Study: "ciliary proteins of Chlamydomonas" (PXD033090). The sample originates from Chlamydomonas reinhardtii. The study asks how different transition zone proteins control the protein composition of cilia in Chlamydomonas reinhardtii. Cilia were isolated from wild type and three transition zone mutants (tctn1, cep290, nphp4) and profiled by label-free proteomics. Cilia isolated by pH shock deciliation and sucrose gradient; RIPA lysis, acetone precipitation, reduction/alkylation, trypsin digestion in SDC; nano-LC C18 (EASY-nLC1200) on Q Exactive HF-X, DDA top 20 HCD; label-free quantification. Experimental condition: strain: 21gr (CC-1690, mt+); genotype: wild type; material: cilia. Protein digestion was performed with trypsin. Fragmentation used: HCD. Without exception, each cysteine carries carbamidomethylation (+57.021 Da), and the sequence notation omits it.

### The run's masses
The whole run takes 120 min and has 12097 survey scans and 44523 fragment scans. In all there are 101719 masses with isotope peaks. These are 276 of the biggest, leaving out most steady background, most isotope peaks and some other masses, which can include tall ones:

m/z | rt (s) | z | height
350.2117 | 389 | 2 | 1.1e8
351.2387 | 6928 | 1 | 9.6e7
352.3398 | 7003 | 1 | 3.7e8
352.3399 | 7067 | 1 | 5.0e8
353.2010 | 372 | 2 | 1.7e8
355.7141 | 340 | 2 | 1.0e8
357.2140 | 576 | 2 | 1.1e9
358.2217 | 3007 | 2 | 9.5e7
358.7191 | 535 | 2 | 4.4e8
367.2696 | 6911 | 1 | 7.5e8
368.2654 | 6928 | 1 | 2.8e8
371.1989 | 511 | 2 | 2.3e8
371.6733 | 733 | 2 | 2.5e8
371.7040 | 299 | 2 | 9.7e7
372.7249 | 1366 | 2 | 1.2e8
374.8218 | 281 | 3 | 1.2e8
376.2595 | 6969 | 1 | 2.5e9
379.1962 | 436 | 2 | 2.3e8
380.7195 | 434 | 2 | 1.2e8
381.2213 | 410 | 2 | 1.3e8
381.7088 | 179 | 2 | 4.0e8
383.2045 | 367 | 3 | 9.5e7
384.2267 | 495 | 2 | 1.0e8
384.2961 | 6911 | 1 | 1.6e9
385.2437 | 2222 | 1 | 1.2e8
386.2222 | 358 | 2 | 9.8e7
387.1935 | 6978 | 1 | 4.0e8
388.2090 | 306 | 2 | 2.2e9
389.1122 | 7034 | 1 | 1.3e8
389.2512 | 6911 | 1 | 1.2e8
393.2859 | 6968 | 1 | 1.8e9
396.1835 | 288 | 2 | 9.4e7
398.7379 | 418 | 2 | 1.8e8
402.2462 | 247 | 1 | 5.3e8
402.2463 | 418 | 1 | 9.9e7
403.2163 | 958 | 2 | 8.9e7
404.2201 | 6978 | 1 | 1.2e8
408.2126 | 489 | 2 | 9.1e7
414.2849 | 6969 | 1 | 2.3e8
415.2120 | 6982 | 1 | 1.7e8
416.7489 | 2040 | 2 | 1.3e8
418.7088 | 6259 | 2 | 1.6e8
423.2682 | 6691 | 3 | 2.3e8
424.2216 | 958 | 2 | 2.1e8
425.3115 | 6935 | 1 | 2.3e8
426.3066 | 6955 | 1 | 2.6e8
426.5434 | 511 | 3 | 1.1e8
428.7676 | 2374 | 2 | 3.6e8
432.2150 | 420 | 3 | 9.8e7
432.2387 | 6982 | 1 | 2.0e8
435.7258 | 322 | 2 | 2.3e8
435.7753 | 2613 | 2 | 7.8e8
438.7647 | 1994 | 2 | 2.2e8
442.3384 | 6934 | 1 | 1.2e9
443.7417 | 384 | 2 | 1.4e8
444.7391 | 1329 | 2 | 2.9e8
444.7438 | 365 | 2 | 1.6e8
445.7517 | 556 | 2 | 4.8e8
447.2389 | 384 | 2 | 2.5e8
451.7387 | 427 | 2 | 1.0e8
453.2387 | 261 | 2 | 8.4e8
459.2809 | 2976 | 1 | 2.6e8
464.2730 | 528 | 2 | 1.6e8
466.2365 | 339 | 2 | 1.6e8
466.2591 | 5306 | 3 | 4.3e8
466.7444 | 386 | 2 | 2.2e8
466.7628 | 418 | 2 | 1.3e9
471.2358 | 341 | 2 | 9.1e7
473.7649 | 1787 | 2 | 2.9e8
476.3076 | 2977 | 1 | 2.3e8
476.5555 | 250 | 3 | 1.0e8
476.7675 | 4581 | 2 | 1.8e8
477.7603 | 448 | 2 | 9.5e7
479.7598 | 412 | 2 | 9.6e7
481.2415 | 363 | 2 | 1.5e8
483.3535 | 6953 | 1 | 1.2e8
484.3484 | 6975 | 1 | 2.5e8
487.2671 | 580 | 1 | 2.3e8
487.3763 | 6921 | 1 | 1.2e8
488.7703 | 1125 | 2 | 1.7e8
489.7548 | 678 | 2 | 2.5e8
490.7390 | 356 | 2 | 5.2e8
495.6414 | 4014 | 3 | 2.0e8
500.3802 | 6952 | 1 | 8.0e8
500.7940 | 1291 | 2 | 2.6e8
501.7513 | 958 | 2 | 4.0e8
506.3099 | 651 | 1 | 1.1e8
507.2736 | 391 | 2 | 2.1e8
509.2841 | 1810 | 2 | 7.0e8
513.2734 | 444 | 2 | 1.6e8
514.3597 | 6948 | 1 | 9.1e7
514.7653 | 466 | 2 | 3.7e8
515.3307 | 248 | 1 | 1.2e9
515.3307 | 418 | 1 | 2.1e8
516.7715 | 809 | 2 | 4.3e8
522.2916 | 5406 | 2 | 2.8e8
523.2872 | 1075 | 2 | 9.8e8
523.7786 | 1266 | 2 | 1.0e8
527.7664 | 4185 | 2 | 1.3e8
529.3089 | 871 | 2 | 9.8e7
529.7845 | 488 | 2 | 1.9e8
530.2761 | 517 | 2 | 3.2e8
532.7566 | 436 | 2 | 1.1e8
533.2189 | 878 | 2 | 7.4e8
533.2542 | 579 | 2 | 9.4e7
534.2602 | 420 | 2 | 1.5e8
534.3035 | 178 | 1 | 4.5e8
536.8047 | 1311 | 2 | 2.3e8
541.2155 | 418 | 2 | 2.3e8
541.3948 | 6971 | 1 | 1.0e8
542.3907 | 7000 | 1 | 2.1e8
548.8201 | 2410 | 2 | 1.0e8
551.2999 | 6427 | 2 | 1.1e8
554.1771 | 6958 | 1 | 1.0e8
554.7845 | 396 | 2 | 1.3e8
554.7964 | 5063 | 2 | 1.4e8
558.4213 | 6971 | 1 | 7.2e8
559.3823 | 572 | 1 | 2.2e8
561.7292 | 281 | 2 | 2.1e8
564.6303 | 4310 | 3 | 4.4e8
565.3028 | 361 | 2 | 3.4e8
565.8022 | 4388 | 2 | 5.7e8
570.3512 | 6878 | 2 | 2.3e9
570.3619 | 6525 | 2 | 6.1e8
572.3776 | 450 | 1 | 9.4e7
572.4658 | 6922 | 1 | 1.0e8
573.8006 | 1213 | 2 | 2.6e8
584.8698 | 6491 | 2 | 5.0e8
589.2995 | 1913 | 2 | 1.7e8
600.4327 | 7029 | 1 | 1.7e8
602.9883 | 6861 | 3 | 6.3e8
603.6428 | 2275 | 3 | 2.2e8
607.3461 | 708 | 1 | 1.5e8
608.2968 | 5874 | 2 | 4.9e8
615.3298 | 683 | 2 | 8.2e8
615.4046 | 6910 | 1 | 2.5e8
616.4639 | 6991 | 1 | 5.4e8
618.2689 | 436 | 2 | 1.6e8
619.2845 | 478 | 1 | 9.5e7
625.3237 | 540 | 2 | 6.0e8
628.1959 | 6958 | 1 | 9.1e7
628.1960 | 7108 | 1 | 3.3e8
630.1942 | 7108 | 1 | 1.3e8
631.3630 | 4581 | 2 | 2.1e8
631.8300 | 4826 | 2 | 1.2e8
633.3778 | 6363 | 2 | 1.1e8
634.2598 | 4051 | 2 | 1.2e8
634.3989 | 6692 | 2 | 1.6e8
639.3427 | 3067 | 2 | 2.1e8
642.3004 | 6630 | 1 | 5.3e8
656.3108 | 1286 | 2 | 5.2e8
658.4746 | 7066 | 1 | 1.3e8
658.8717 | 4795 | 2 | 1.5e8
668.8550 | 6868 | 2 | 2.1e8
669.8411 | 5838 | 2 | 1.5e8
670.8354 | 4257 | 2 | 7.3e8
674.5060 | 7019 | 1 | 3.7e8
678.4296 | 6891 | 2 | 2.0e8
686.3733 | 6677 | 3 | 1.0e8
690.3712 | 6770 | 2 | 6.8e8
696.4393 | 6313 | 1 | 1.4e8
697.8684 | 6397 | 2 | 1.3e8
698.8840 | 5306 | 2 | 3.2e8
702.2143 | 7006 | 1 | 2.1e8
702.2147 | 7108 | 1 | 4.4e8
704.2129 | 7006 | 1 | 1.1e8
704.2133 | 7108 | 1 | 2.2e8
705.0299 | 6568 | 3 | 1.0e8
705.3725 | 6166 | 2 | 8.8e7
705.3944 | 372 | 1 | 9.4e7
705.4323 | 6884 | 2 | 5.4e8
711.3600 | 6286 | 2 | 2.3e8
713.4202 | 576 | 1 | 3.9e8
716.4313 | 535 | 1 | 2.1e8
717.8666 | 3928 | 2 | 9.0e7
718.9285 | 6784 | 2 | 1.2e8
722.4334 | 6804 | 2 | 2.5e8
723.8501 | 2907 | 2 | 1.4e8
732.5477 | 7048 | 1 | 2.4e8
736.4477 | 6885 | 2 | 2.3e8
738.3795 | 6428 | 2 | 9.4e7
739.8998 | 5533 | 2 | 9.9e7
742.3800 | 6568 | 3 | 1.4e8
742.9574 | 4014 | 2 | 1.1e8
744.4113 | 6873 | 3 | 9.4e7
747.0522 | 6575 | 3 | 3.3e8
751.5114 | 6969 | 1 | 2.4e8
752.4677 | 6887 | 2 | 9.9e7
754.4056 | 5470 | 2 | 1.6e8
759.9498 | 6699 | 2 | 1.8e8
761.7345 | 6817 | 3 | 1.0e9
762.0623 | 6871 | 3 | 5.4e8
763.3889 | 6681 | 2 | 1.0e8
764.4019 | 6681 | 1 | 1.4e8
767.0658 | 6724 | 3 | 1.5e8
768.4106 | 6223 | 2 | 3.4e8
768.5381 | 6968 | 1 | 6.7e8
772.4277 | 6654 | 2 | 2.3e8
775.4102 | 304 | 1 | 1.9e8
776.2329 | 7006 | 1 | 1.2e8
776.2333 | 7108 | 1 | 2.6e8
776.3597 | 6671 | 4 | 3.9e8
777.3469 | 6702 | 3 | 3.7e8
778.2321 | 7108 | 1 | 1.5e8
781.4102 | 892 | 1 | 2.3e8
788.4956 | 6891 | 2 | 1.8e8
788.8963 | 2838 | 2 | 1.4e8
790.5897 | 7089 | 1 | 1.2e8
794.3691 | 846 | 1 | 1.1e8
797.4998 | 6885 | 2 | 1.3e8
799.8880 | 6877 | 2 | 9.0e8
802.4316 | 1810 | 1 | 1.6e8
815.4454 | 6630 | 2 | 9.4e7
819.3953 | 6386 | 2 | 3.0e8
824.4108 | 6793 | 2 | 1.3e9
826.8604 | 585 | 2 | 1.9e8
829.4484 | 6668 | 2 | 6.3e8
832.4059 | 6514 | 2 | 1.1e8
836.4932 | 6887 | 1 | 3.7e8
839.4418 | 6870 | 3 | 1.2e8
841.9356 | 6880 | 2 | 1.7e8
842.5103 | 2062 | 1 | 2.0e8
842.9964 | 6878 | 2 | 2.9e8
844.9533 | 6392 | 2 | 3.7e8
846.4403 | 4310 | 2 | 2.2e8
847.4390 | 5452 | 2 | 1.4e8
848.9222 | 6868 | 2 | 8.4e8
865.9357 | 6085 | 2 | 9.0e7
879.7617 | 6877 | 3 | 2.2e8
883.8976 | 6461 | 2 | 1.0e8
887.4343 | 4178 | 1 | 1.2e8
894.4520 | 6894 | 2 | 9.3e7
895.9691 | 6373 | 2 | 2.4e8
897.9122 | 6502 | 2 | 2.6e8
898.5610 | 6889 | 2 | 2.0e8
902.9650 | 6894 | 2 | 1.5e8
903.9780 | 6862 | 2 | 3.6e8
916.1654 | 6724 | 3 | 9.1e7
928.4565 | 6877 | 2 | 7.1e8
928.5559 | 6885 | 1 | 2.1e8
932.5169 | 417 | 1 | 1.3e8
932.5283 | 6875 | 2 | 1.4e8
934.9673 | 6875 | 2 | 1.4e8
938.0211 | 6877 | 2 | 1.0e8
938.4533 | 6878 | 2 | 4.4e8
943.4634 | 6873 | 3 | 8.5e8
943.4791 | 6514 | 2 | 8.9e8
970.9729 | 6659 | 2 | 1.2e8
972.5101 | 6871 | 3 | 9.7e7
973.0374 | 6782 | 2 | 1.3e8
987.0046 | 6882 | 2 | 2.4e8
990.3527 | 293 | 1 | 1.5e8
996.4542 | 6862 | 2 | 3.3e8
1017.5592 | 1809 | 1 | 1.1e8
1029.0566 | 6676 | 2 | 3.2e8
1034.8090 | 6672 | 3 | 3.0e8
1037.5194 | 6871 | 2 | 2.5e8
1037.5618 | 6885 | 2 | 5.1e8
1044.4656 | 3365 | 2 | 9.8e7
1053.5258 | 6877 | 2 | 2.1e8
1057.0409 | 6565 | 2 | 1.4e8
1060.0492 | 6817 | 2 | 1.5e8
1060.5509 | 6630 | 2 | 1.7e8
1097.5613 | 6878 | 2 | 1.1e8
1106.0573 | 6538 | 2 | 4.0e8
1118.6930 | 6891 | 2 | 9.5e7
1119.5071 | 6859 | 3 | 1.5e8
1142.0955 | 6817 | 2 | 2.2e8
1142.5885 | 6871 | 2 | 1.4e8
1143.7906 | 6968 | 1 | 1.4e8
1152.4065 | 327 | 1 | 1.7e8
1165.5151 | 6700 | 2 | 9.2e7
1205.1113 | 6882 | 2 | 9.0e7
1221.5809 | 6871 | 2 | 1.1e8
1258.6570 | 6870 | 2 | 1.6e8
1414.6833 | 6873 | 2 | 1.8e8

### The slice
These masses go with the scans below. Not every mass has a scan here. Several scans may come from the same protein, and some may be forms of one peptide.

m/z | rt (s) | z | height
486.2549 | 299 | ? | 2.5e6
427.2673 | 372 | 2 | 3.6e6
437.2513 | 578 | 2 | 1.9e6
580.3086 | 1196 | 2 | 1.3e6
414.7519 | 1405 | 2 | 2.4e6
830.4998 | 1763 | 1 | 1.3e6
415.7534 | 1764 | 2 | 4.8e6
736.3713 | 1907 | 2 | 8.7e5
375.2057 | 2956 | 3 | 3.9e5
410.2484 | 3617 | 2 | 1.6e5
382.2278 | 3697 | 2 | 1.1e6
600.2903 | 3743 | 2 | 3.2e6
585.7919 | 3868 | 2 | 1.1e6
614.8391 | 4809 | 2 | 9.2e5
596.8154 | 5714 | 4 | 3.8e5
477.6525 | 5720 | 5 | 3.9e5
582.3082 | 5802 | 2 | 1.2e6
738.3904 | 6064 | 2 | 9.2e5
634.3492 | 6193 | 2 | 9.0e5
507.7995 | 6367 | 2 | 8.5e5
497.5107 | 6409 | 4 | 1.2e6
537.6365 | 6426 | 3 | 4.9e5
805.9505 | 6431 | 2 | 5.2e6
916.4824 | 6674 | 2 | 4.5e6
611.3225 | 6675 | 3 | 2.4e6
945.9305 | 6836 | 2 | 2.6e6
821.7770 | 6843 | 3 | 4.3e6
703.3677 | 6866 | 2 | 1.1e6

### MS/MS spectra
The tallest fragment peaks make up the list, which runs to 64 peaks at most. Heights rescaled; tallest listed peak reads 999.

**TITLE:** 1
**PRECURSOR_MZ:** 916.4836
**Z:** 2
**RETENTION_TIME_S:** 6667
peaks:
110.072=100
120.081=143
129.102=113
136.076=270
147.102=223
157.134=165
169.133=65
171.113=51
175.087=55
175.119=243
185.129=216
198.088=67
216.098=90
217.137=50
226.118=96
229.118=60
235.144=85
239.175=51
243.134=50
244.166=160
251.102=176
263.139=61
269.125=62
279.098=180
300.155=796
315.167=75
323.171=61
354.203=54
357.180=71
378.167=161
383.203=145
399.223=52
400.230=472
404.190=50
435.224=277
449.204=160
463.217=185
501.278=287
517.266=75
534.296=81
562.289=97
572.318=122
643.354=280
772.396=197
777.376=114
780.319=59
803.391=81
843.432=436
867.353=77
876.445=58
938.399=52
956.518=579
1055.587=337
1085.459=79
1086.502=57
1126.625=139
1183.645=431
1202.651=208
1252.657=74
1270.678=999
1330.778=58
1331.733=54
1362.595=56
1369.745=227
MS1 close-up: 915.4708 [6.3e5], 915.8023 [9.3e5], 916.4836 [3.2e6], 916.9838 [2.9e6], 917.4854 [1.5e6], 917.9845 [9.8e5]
Assignment: ALDYVSGAVLAEAATPQR
Assignment confidence: firm
Runners-up: none found
Source protein: Cilia- and flagella-associated protein 44 (CFAP44, A8J1V4)
Annotation:
136.076	immonium Y
157.134	a2
171.113	internal AV
175.119	y1
185.129	b2
198.088	internal SGA-18
216.098	internal SGA
226.118	internal PQ
229.118	internal LD
235.144	internal YV-28
251.102	internal DY-28
263.139	internal YV
279.098	internal DY
300.155	b3
315.167	internal VSGA
378.167	internal DYV
383.203	y3-17
400.230	y3
435.224	a4
463.217	b4
501.278	y4
534.296	a5
562.289	b5
572.318	y5
643.354	y6
772.396	y7
777.376	b8
843.432	y8
876.445	b9
956.518	y9
1055.587	y10
1126.625	y11
1183.645	y12
1252.657	y13-18
1270.678	y13
1369.745	y14

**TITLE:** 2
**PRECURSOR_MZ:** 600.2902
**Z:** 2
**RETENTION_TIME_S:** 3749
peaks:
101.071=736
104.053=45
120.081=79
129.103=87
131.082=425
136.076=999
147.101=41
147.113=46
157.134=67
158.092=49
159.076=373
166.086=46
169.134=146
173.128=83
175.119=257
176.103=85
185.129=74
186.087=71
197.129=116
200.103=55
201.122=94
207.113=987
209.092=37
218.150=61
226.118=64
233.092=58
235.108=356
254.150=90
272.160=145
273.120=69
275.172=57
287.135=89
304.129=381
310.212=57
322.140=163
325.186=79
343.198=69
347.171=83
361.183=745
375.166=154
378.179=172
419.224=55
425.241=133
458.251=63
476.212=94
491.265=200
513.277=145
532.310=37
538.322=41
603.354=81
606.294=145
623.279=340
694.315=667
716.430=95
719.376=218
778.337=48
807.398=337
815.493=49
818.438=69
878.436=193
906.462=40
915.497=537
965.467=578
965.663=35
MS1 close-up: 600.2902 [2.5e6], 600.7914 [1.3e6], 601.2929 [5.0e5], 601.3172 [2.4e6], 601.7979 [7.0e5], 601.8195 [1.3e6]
Assignment: AYSALAFDGER
Assignment confidence: firm
Runners-up: none found
Source protein: Cilia- and flagella-associated protein 44 (CFAP44, A8J1V4)
Annotation:
120.081	immonium F
131.082	internal SA-28
136.076	immonium Y
157.134	internal AL-28
158.092	y1-17
159.076	internal SA
175.119	y1
185.129	internal AL
207.113	a2
235.108	b2
254.150	internal SAL-18
272.160	internal SAL
287.135	y2-17
304.129	b3-18
322.140	b3
343.198	internal SALA
361.183	y3
375.166	b4-18
476.212	y4
623.279	y5
694.315	y6
807.398	y7
878.436	y8
965.467	y9
Probable co-eluting peptide: LSGQVLALSNAK (2+, m/z 600.85): y1 147.113, b2 201.122, y2 218.150, y4 419.224, y5 532.310, y7 716.430, y8 815.493

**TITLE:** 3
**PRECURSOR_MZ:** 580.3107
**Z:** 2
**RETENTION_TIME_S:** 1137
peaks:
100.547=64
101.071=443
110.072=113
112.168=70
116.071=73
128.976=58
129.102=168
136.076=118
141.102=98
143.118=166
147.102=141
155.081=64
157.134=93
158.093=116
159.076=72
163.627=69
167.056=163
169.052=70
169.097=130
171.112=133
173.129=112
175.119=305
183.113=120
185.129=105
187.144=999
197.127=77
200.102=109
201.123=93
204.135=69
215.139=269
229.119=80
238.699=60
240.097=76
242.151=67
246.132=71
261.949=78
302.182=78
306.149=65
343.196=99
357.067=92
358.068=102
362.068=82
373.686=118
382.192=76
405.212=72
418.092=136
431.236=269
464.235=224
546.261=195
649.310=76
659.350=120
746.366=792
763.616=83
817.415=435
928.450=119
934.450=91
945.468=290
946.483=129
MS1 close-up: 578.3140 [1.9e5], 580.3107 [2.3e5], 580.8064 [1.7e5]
Assignment: TLQASLDQQR
Assignment confidence: firm
Runners-up: none found
Source protein: Cytoplasmic dynein 2 heavy chain 1 (DHC1B, Q9SMH5)
Annotation:
101.071	immonium Q
158.093	y1-17
159.076	internal AS
173.129	internal SL-28
175.119	y1
183.113	internal SL-18
187.144	a2
197.127	b2-18
200.102	internal QA
201.123	internal SL
215.139	b2
229.119	internal LD
242.151	internal LQ
343.196	b3
373.686	y6^2
431.236	y3
464.235	y8-18^2
546.261	y4
659.350	y5
746.366	y6
817.415	y7
928.450	y8-17
945.468	y8

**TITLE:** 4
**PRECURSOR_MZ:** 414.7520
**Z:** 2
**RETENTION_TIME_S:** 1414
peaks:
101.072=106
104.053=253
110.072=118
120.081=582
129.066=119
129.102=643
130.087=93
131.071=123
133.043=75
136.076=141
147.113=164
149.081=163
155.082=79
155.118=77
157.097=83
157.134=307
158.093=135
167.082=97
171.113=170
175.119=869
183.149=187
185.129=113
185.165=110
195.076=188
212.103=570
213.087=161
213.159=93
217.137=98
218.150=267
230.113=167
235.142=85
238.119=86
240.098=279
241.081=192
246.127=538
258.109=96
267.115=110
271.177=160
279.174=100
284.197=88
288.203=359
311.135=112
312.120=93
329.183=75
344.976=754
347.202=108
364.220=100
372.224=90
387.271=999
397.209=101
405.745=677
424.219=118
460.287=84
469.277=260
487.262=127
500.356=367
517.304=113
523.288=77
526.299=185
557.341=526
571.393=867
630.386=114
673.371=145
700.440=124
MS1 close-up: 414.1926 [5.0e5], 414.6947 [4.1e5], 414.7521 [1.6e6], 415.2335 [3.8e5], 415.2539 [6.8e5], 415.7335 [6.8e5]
Assignment: QEAIVLR
Assignment confidence: firm
Runners-up: none found
Source protein: Cilia- and flagella-associated protein 44 (CFAP44, A8J1V4)
Annotation:
101.072	a1
158.093	y1-17
175.119	y1
230.113	a2
240.098	b2-18
241.081	b2-17
258.109	b2
271.177	y2-17
284.197	internal AIV
288.203	y2
311.135	b3-18
312.120	b3-17
387.271	y3
405.745	p-18^2
424.219	b4-18
500.356	y4
523.288	b5-18
571.393	y5
700.440	y6

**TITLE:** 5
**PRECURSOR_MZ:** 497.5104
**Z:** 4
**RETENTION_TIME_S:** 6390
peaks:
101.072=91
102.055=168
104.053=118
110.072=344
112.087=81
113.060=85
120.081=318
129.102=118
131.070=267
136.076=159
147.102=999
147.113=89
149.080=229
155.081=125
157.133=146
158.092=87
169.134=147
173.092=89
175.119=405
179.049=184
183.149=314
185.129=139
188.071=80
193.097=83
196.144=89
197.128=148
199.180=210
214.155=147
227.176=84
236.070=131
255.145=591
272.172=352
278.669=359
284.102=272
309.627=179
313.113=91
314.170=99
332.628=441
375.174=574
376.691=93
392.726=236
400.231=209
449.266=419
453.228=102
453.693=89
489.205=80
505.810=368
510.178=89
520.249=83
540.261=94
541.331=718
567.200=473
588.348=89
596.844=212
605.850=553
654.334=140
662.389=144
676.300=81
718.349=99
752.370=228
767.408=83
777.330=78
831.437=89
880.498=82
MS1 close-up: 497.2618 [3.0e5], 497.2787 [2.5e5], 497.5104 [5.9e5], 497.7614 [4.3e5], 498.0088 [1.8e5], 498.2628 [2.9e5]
Assignment: PCHDGPIEALLLDRPAGR
Assignment confidence: firm
Runners-up: none found
Source protein: Cilia- and flagella-associated protein 44 (CFAP44, A8J1V4)
Annotation:
102.055	immonium E
110.072	immonium H
112.087	immonium R-17
155.081	internal GP
157.133	internal AL-28
158.092	y1-17
175.119	y1
185.129	internal AL
199.180	internal LL-28
227.176	internal LL
278.669	y5^2
284.102	b5^2
314.170	internal IEA
332.628	b6^2
392.726	y7^2
400.231	y4
449.266	y8^2
453.693	b8^2
489.205	b9^2
505.810	y9^2
510.178	b4
541.331	y10^2
567.200	b5
596.844	y11-18^2
605.850	y11^2
654.334	y6-17
662.389	y12^2
767.408	y7-17
777.330	b7
880.498	y8-17

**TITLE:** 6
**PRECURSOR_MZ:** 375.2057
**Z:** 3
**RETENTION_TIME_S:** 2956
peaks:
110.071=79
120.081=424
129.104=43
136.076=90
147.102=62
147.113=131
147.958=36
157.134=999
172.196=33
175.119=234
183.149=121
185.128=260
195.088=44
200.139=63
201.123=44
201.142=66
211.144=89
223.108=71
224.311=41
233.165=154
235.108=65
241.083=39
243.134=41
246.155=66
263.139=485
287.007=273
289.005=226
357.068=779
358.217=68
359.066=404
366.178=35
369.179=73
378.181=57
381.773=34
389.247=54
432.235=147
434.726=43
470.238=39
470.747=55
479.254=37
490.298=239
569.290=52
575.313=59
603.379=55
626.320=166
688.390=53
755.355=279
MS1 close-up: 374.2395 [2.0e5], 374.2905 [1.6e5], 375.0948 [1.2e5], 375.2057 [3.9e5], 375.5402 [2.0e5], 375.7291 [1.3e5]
Assignment: ALAIEGHWAR
Assignment confidence: firm
Runners-up: none found
Source protein: Cytoplasmic dynein 2 heavy chain 1 (DHC1B, Q9SMH5)
Annotation:
110.071	immonium H
157.134	a2
175.119	y1
185.128	b2
246.155	y2
369.179	y6-18^2
378.181	y6^2
432.235	y3
434.726	y7^2
470.238	y8^2
569.290	y4
626.320	y5
755.355	y6

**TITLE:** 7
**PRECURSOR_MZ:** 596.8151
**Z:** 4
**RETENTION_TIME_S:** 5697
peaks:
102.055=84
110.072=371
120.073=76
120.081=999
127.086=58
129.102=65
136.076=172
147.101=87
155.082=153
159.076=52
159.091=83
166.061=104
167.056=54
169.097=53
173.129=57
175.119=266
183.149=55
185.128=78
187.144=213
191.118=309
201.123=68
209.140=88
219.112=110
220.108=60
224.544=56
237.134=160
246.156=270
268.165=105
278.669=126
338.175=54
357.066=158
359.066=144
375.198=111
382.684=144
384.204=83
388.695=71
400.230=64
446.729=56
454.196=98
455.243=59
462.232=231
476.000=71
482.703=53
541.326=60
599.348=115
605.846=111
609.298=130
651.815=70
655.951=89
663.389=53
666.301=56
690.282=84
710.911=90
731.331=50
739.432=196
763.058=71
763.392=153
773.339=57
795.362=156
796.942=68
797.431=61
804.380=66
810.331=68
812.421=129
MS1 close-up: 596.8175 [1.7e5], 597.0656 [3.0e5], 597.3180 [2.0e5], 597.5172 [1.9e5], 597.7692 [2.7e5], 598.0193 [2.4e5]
Compared with scan 5, the neutral mass is about 397.22 Da heavier. Shared peaks include that scan's y1, y4, y5^2, y10^2 and y11^2. Shifted by that mass, divided by the ion's charge: scan 5's b5^2 to 482.703 (b9^2 here).
Assignment: PGSRPCHDGPIEALLLDRPAGR
Assignment confidence: good
Runners-up: none found
Source protein: Cilia- and flagella-associated protein 44 (CFAP44, A8J1V4)
Annotation:
102.055	immonium E
110.072	immonium H
127.086	a2
155.082	b2
175.119	y1
268.165	internal GPI
278.669	y5^2
400.230	y4
454.196	b8^2
482.703	b9^2
541.326	y10^2
605.846	y11^2
710.911	y13^2
739.432	y14^2
763.058	y21^3
763.392	y21^3 M+1
796.942	y15^2

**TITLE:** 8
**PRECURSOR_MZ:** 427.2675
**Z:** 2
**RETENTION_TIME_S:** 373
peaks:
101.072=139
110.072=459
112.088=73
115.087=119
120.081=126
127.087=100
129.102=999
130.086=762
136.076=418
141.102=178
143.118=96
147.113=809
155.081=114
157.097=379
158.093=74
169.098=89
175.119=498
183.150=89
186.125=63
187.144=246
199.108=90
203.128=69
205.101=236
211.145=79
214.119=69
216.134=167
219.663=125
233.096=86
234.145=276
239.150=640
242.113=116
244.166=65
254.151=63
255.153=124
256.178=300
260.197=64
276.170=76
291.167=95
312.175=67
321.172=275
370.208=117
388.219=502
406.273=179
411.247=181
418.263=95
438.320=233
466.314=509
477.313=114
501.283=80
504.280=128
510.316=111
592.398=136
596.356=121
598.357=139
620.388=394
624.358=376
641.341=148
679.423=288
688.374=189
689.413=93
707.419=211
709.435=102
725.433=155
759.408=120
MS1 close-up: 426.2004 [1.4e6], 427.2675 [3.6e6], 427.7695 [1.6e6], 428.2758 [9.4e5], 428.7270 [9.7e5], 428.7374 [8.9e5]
Assignment: VRPLPGSK
Assignment confidence: firm
Runners-up: none found
Source protein: Cytoplasmic dynein 2 heavy chain 1 (DHC1B, Q9SMH5)
Annotation:
112.088	immonium R-17
129.102	y1-18
130.086	y1-17
147.113	y1
216.134	y2-18
234.145	y2
239.150	b2-17
242.113	internal PGS
256.178	b2
291.167	y3
370.208	y4-18
388.219	y4
418.263	p-18^2
438.320	a4
466.314	b4
598.357	y6
620.388	b6
679.423	a7
689.413	b7-18
707.419	b7

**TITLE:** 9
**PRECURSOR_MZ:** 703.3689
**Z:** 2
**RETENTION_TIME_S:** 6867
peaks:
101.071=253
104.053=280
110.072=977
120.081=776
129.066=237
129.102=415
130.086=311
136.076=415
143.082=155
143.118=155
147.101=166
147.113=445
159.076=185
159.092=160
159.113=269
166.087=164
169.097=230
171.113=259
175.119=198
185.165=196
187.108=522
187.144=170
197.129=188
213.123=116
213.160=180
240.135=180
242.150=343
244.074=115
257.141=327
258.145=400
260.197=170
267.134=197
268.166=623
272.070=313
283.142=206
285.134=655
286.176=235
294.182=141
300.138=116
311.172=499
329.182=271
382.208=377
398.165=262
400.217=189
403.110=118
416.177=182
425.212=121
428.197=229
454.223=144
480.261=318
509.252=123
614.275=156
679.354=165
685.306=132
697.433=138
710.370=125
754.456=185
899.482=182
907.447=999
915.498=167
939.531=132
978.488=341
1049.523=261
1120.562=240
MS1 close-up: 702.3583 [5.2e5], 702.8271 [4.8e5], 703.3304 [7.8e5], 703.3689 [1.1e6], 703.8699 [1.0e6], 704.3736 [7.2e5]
Assignment: VSVAAAPMAQWFK
Assignment confidence: firm
Runners-up: none found
Source protein: Cytoplasmic dynein 2 heavy chain 1 (DHC1B, Q9SMH5)
Annotation:
101.071	immonium Q
104.053	immonium M
120.081	immonium F
129.102	y1-18
130.086	y1-17
147.113	y1
159.092	immonium W
159.113	a2
169.097	b2-18
187.108	b2
240.135	internal AAP
242.150	internal VAA
258.145	internal SVA
268.166	b3-18
286.176	b3
294.182	y2
300.138	internal APM
311.172	internal AAAP
329.182	internal SVAA
428.197	internal PMAQ
480.261	y3
614.275	internal PMAQW
679.354	y5
907.447	y7
978.488	y8
1049.523	y9
1120.562	y10

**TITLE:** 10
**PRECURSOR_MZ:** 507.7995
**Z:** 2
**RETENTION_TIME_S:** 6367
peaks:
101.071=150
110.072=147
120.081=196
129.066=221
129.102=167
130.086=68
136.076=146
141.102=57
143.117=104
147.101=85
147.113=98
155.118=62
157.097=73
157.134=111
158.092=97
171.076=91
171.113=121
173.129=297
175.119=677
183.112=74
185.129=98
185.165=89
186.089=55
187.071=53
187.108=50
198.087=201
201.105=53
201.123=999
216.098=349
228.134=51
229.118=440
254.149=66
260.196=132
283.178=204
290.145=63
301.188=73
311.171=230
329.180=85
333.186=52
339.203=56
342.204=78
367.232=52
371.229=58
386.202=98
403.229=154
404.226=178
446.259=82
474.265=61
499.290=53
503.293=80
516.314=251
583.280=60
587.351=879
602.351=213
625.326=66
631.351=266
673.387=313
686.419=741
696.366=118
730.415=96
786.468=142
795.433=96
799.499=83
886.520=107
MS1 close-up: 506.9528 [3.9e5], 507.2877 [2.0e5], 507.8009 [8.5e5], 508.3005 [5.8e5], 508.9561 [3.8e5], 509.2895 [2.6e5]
Assignment: GASLVALIDR
Assignment confidence: firm
Runners-up: none found
Source protein: Cytoplasmic dynein 2 heavy chain 1 (DHC1B, Q9SMH5)
Annotation:
101.071	a2
129.066	b2
143.117	internal VA-28
157.134	internal AL-28
158.092	y1-17
171.113	internal VA
173.129	internal SL-28
175.119	y1
183.112	internal SL-18
185.129	internal AL
198.087	b3-18
201.123	internal SL
216.098	b3
229.118	internal ID
290.145	y2
301.188	a4
311.171	b4-18
329.180	b4
342.204	internal LID
371.229	internal ASLV
386.202	y3-17
403.229	y3
499.290	b6
516.314	y4
587.351	y5
686.419	y6
799.499	y7

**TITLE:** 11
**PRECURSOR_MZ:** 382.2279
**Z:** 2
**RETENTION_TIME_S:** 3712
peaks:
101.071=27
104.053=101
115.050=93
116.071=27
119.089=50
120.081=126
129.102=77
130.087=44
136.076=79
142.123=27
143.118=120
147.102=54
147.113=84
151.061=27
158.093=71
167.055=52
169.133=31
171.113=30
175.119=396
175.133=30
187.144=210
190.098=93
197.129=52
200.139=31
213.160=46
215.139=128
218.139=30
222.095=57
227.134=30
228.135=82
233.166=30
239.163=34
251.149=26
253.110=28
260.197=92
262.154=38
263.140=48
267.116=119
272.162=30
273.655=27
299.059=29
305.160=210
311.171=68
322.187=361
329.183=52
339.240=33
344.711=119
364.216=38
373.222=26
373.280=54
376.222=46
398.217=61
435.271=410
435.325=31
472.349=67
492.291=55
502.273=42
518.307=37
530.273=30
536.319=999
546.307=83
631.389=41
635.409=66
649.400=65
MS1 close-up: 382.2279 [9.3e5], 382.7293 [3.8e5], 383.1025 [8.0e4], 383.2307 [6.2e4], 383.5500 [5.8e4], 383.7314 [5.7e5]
Assignment: LSAGLFR
Assignment confidence: speculative
Runners-up: none found
Source protein: Peptidase M11 gametolysin domain-containing protein (CHLRE_03g170850v5, A0A2K3DX32), if the peptide is right
Annotation:
120.081	immonium F
158.093	y1-17
175.119	y1
272.162	b3
273.655	y5-17^2
305.160	y2-17
311.171	b4-18
322.187	y2
329.183	b4
373.222	p-18^2
435.271	y3
492.291	y4
546.307	y5-17

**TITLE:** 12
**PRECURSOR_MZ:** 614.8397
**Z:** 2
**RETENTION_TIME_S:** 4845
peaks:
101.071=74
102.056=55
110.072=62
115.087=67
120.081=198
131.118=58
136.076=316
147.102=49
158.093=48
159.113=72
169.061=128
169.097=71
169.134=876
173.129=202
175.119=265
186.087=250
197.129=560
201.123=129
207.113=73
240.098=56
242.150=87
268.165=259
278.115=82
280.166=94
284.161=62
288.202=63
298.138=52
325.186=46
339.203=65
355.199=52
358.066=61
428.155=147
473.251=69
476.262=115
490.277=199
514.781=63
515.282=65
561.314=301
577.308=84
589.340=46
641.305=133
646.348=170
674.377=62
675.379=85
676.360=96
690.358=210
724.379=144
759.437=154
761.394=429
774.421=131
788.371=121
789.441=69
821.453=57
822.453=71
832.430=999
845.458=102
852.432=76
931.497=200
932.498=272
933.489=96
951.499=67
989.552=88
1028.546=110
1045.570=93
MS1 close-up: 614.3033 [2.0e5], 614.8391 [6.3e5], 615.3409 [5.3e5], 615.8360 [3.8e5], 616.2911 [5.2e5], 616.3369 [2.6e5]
Assignment: LSPVAAEAPAFR
Assignment confidence: firm
Runners-up: none found
Source protein: Cytoplasmic dynein 2 heavy chain 1 (DHC1B, Q9SMH5)
Annotation:
102.056	immonium E
120.081	immonium F
158.093	y1-17
173.129	a2
175.119	y1
201.123	b2
242.150	internal VAA
268.165	internal PVA
280.166	b3-18
284.161	internal SPV
298.138	internal EAP
339.203	internal PVAA
355.199	internal SPVA
473.251	y4-17
490.277	y4
514.781	y10^2
515.282	y10^2 M+1
561.314	y5
690.358	y6
761.394	y7
832.430	y8
931.497	y9
1028.546	y10

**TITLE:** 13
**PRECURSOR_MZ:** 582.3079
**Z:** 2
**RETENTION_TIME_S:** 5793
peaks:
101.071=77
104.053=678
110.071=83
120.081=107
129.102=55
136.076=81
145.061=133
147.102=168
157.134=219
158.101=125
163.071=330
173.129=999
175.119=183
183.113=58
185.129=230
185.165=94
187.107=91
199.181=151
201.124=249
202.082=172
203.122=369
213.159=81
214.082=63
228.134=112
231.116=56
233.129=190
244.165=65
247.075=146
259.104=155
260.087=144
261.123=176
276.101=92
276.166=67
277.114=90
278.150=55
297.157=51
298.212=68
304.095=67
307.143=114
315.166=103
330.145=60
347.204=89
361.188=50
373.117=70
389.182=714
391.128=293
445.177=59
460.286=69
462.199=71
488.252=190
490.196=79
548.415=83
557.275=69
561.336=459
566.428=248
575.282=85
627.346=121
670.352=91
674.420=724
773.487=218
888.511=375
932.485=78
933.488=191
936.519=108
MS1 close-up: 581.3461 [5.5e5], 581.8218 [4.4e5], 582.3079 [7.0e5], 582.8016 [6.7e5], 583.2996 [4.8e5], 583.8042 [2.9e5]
Assignment: SGMDVITLATR
Assignment confidence: firm
Runners-up: none found
Source protein: Cytoplasmic dynein 2 heavy chain 1 (DHC1B, Q9SMH5)
Annotation:
104.053	immonium M
145.061	b2
175.119	y1
276.101	b3
276.166	y2
304.095	internal GMD
347.204	y3
373.117	b4-18
391.128	b4
460.286	y4
462.199	a5
490.196	b5
561.336	y5
674.420	y6
773.487	y7
888.511	y8

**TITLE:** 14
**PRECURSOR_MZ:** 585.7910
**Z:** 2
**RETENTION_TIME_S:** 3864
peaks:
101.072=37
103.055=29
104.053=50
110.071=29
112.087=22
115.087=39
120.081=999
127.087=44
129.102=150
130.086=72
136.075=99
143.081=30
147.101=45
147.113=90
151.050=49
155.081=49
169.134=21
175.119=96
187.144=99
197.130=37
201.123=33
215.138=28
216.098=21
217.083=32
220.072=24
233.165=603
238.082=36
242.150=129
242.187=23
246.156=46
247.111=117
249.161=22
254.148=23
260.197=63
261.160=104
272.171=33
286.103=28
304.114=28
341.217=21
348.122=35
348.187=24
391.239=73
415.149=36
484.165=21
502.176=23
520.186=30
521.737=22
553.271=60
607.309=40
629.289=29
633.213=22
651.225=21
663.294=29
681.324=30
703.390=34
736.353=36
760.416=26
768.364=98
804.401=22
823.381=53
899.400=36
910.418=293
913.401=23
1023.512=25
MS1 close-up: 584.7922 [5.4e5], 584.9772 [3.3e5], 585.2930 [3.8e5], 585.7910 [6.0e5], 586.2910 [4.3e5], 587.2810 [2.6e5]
Assignment: FLSSESEMLK
Assignment confidence: firm
Runners-up: none found
Source protein: Cytoplasmic dynein 2 heavy chain 1 (DHC1B, Q9SMH5)
Annotation:
104.053	immonium M
120.081	immonium F
129.102	y1-18
130.086	y1-17
147.113	y1
201.123	internal LS
217.083	internal SE
233.165	a2
242.187	y2-18
260.197	y2
261.160	b2
286.103	internal SSE-18
304.114	internal SSE
348.122	internal SEM
348.187	b3
391.239	y3
607.309	y5
736.353	y6
823.381	y7
910.418	y8
1023.512	y9

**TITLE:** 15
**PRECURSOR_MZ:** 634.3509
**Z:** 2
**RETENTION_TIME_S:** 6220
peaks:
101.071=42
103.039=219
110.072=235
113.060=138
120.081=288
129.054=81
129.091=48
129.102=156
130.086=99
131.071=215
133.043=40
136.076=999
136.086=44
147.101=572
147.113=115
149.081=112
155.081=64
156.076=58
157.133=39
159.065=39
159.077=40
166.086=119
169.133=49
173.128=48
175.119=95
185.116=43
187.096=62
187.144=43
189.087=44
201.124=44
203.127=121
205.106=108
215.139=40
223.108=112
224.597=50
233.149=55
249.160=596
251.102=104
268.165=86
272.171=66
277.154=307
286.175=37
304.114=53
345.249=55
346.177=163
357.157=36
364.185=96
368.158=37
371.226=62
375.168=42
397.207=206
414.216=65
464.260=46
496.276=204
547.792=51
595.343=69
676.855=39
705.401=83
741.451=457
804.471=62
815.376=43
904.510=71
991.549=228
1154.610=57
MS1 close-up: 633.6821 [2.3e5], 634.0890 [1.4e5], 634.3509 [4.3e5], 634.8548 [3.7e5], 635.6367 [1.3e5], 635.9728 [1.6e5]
Assignment: IYSYPGLEVVK
Assignment confidence: firm
Runners-up: none found
Source protein: Cilia- and flagella-associated protein 44 (CFAP44, A8J1V4)
Annotation:
129.102	y1-18
130.086	y1-17
136.076	immonium Y
147.113	y1
155.081	internal PG
223.108	internal YS-28
249.160	a2
251.102	internal YS
268.165	internal PGL
277.154	b2
345.249	y3
346.177	b3-18
364.185	b3
371.226	y7^2
397.207	internal PGLE
496.276	y9^2
595.343	internal PGLEVV
741.451	y7
904.510	y8
991.549	y9
1154.610	y10

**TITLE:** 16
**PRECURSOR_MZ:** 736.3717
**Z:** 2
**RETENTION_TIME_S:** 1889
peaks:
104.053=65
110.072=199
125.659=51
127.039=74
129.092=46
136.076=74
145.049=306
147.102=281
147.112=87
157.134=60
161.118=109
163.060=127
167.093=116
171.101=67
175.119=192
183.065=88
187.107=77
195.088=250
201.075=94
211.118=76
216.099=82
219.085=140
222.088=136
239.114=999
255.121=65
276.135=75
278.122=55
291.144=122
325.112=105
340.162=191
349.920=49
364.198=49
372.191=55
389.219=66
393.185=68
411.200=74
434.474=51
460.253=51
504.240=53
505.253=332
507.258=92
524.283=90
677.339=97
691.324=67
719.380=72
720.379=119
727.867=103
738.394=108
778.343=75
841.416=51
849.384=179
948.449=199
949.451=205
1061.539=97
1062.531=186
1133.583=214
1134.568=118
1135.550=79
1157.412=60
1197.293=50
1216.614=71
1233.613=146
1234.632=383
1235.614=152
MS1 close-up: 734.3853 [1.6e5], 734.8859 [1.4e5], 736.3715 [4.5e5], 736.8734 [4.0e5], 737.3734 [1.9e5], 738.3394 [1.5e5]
Assignment: THTALVASADGCLR
Assignment confidence: firm
Runners-up: none found
Source protein: Cilia- and flagella-associated protein 44 (CFAP44, A8J1V4)
Annotation:
110.072	immonium H
175.119	y1
211.118	a2
239.114	b2
340.162	b3
393.185	b4-18
411.200	b4
505.253	y4
524.283	b5
677.339	y13-17^2
691.324	y6
727.867	p-17^2
778.343	y7
849.384	y8
948.449	y9
949.451	y9 M+1
1061.539	y10
1216.614	y12-17
1233.613	y12

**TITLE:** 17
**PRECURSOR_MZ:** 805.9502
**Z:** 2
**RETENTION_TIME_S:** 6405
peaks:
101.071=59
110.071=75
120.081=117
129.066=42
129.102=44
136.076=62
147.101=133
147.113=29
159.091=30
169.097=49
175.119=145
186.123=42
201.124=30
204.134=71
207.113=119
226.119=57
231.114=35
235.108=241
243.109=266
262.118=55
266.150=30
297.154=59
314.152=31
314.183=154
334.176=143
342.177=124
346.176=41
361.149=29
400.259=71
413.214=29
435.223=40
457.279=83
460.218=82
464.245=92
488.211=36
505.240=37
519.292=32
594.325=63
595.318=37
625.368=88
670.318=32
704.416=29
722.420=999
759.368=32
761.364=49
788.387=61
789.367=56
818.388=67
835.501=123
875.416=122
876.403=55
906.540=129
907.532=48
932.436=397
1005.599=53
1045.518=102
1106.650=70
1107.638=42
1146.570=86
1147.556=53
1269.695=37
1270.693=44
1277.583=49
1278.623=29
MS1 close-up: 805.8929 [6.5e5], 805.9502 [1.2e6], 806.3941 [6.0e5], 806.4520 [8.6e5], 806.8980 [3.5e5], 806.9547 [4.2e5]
Assignment: AGNVYTVALPPAGPVGK
Assignment confidence: firm
Runners-up: none found
Source protein: Cilia- and flagella-associated protein 44 (CFAP44, A8J1V4)
Annotation:
101.071	a2
129.066	b2
129.102	y1-18
136.076	immonium Y
147.113	y1
169.097	internal PA
186.123	y2-18
201.124	internal TV
204.134	y2
226.119	internal PAG
243.109	b3
266.150	internal PPA
314.183	a4
342.177	b4
400.259	y4
435.223	internal YTVA
457.279	y5
488.211	b5-17
505.240	b5
519.292	internal PPAGPV
625.368	y7
722.420	y8
759.368	b8-17
835.501	y9
906.540	y10
1005.599	y11
1106.650	y12

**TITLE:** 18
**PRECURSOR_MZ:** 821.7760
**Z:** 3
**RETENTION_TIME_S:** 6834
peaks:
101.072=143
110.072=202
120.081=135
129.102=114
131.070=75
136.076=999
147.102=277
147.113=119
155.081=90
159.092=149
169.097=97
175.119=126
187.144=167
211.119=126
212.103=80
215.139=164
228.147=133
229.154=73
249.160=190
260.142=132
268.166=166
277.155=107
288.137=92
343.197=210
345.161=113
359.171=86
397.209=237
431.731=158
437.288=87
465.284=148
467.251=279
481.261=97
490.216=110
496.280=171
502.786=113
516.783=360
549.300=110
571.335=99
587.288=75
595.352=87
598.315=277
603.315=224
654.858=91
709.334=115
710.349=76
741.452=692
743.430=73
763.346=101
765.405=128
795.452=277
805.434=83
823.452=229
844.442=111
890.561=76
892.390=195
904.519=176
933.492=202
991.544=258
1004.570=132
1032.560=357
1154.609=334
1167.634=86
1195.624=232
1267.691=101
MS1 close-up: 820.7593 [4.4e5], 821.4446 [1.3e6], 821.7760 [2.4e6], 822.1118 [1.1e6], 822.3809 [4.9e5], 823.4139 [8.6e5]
Assignment: ARPGPASAGPAVYIYSYPGLEVVK isolated at M+1
Assignment confidence: good
Runners-up: none found
Source protein: Cilia- and flagella-associated protein 44 (CFAP44, A8J1V4)
Annotation:
129.102	y1-18
136.076	immonium Y
147.113	y1
155.081	internal PG
169.097	internal PA
211.119	b2-17
228.147	b2
229.154	y2-17
249.160	internal YI-28
268.166	internal PAV
277.155	internal YI
397.209	internal PGLE
431.731	b10^2
467.251	b11^2
496.280	y9^2
516.783	b12^2
598.315	b13^2
654.858	b14^2
741.452	y7
765.405	b9
844.442	b10-18
904.519	y8
933.492	b11
991.544	y9
1004.570	a12
1032.560	b12
1154.609	y10
1167.634	a13
1195.624	b13
1267.691	y11

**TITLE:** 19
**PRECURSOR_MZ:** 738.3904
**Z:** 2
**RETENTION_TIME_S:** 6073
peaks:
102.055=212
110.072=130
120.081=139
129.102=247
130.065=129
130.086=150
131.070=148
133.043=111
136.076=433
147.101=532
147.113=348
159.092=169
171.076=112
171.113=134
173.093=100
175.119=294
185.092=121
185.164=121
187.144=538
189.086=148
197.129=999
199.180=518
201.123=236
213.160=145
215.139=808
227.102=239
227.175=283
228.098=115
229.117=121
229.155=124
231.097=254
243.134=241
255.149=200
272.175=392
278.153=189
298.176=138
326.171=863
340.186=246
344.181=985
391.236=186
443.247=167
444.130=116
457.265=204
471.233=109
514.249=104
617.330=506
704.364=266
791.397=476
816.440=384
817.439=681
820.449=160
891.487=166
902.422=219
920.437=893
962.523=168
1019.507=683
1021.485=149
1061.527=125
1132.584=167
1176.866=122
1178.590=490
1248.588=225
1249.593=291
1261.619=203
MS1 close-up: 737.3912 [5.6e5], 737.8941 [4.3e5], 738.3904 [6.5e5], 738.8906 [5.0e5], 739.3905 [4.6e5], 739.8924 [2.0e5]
Assignment: LTELVESSPELMK
Assignment confidence: firm
Runners-up: none found
Source protein: Cytoplasmic dynein 2 heavy chain 1 (DHC1B, Q9SMH5)
Annotation:
102.055	immonium E
129.102	y1-18
130.086	y1-17
147.113	y1
185.092	internal SP
185.164	internal LV-28
187.144	a2
197.129	b2-18
201.123	internal VE-28
213.160	internal LV
215.139	b2
227.102	internal PE
229.117	internal VE
231.097	internal TE
243.134	internal EL
278.153	y2
326.171	b3-18
340.186	internal PEL
344.181	b3
391.236	y3
443.247	internal TELV
457.265	b4
617.330	y5
704.364	y6
791.397	y7
902.422	y8-18
920.437	y8
1019.507	y9
1132.584	y10

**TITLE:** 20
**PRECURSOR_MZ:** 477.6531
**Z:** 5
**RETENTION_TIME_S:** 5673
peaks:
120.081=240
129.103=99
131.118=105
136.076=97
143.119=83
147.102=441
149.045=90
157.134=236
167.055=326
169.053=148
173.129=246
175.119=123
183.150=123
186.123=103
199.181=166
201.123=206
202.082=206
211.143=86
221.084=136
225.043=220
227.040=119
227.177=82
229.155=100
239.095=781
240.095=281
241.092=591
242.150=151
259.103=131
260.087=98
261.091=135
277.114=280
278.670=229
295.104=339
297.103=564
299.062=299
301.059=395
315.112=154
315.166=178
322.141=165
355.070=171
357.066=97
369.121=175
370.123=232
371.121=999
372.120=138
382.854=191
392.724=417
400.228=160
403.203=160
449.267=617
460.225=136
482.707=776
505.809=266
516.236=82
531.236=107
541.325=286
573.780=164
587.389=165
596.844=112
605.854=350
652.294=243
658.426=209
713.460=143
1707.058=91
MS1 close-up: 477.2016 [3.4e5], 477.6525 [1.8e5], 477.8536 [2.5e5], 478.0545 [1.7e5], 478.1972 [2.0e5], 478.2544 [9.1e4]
The same neutral mass as scan 7, at another charge and at about the same time. Recurring here: scan 7's b9^2, y1, y4, y5^2, y10^2 and y11^2.
Assignment: PGSRPCHDGPIEALLLDRPAGR
Assignment confidence: good
Runners-up: none found
Source protein: Cilia- and flagella-associated protein 44 (CFAP44, A8J1V4)
Annotation:
175.119	y1
278.670	y5^2
322.141	b9^3
392.724	y7^2
400.228	y4
449.267	y8^2
482.707	b9^2
505.809	y9^2
531.236	b10^2
541.325	y10^2
596.844	y11-18^2
605.854	y11^2
652.294	b12^2

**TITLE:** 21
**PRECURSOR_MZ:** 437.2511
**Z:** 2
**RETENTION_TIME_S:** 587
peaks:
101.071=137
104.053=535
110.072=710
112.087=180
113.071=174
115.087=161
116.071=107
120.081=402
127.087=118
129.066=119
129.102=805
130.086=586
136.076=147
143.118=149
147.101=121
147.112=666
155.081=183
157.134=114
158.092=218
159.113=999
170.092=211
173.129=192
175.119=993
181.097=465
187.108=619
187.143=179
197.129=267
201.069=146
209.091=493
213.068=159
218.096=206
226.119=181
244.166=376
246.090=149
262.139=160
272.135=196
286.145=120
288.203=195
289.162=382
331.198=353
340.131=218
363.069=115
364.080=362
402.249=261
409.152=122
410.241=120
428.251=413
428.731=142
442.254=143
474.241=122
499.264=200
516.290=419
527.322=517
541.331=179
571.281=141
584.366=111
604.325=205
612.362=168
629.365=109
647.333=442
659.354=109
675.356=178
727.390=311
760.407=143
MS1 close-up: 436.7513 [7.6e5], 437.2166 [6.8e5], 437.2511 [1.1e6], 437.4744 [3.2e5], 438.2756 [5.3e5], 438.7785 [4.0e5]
Assignment: RWVVADK
Assignment confidence: tentative
Runners-up: none found
Source protein: Cilia- and flagella-associated protein 44 (CFAP44, A8J1V4), if the peptide is right
Annotation:
112.087	immonium R-17
129.102	y1-18
130.086	y1-17
147.112	y1
262.139	y2
428.251	p-18^2
428.731	p-17^2
442.254	b3
541.331	b4
584.366	a5
612.362	b5
727.390	b6

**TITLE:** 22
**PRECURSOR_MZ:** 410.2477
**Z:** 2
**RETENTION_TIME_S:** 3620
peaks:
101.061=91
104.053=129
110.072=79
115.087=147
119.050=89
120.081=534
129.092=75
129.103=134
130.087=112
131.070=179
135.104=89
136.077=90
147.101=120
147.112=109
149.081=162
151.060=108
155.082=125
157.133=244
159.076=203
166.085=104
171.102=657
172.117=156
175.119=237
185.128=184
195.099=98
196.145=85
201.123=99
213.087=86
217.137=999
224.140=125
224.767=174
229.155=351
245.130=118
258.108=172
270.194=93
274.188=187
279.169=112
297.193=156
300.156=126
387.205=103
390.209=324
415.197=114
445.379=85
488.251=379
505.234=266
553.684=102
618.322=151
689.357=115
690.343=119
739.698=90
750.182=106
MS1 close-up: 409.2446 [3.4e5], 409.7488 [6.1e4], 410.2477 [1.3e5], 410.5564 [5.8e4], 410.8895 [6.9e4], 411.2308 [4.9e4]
Assignment: no reliable match

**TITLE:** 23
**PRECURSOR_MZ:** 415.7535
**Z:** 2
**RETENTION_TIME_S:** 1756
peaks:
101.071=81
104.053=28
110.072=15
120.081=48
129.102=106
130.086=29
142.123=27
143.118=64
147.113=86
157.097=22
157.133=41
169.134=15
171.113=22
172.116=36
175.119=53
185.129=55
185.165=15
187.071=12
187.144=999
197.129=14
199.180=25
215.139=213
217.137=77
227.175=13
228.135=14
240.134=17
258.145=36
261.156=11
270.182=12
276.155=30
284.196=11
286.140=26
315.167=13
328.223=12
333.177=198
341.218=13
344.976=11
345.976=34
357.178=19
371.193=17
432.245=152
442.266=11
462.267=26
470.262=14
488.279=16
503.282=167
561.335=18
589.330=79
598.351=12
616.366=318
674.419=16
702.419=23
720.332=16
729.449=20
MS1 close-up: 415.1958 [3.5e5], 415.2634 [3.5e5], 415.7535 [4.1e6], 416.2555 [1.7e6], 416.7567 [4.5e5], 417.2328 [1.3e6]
Assignment: TLLAVGEK
Assignment confidence: firm
Runners-up: none found
Source protein: Cilia- and flagella-associated protein 44 (CFAP44, A8J1V4)
Annotation:
129.102	y1-18
130.086	y1-17
143.118	internal AV-28
147.113	y1
157.097	internal VG
157.133	internal LA-28
171.113	internal AV
185.129	internal LA
187.071	internal GE
187.144	a2
197.129	b2-18
199.180	internal LL-28
215.139	b2
227.175	internal LL
228.135	internal AVG
258.145	y2-18
276.155	y2
284.196	internal LAV
286.140	internal VGE
315.167	y3-18
328.223	b3
333.177	y3
341.218	internal LAVG
357.178	internal AVGE
432.245	y4
503.282	y5
598.351	y6-18
616.366	y6
729.449	y7

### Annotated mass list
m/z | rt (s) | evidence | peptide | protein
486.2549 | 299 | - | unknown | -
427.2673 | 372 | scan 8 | VRPLPGSK | DHC1B
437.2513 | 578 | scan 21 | RWVVADK (uncertain) | CFAP44, if the peptide is right
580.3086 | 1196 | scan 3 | TLQASLDQQR | DHC1B
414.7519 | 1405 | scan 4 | QEAIVLR | CFAP44
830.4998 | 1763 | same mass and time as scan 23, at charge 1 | TLLAVGEK | CFAP44
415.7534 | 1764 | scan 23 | TLLAVGEK | CFAP44
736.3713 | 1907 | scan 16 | THTALVASADGCLR | CFAP44
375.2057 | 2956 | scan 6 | ALAIEGHWAR | DHC1B
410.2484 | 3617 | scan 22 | unknown | -
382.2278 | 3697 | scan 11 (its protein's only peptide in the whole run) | LSAGLFR (only a guess) | Peptidase M11 gametolysin domain-containing protein (A0A2K3DX32), if the peptide is right (rests on one peptide)
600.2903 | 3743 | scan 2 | AYSALAFDGER | CFAP44
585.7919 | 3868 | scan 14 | FLSSESEMLK | DHC1B
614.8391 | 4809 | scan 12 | LSPVAAEAPAFR | DHC1B
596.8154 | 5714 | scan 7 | PGSRPCHDGPIEALLLDRPAGR | CFAP44
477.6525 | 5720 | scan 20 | PGSRPCHDGPIEALLLDRPAGR | CFAP44
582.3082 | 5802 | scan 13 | SGMDVITLATR | DHC1B
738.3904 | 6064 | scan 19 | LTELVESSPELMK | DHC1B
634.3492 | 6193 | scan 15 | IYSYPGLEVVK | CFAP44
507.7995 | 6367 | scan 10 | GASLVALIDR | DHC1B
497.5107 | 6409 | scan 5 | PCHDGPIEALLLDRPAGR | CFAP44
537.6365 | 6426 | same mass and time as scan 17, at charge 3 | AGNVYTVALPPAGPVGK | CFAP44
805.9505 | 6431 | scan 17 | AGNVYTVALPPAGPVGK | CFAP44
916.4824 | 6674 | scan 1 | ALDYVSGAVLAEAATPQR | CFAP44
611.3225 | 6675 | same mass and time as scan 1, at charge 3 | ALDYVSGAVLAEAATPQR | CFAP44
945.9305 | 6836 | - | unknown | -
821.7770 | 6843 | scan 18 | ARPGPASAGPAVYIYSYPGLEVVK isolated at M+1 | CFAP44
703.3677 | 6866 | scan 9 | VSVAAAPMAQWFK | DHC1B

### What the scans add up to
- Scans 1, 2, 4, 5, 7, 15, 16, 17, 18, 20 and 23: 10 peptides of Cilia- and flagella-associated protein 44 (CFAP44, A8J1V4). These scans cover residues 79-110, 119-129, 151-157, 250-271, 335-351 and 375-406 of its 1764 residues. Scan 21 may belong here too.
- Scans 3, 6, 8, 9, 10, 12, 13, 14 and 19: 9 peptides of Cytoplasmic dynein 2 heavy chain 1 (DHC1B, Q9SMH5). These scans cover residues 2851-2863, 3098-3110, 3259-3268, 3499-3508, 3910-3920, 3972-3979, 4099-4108, 4164-4173 and 4260-4271 of its 4334 residues.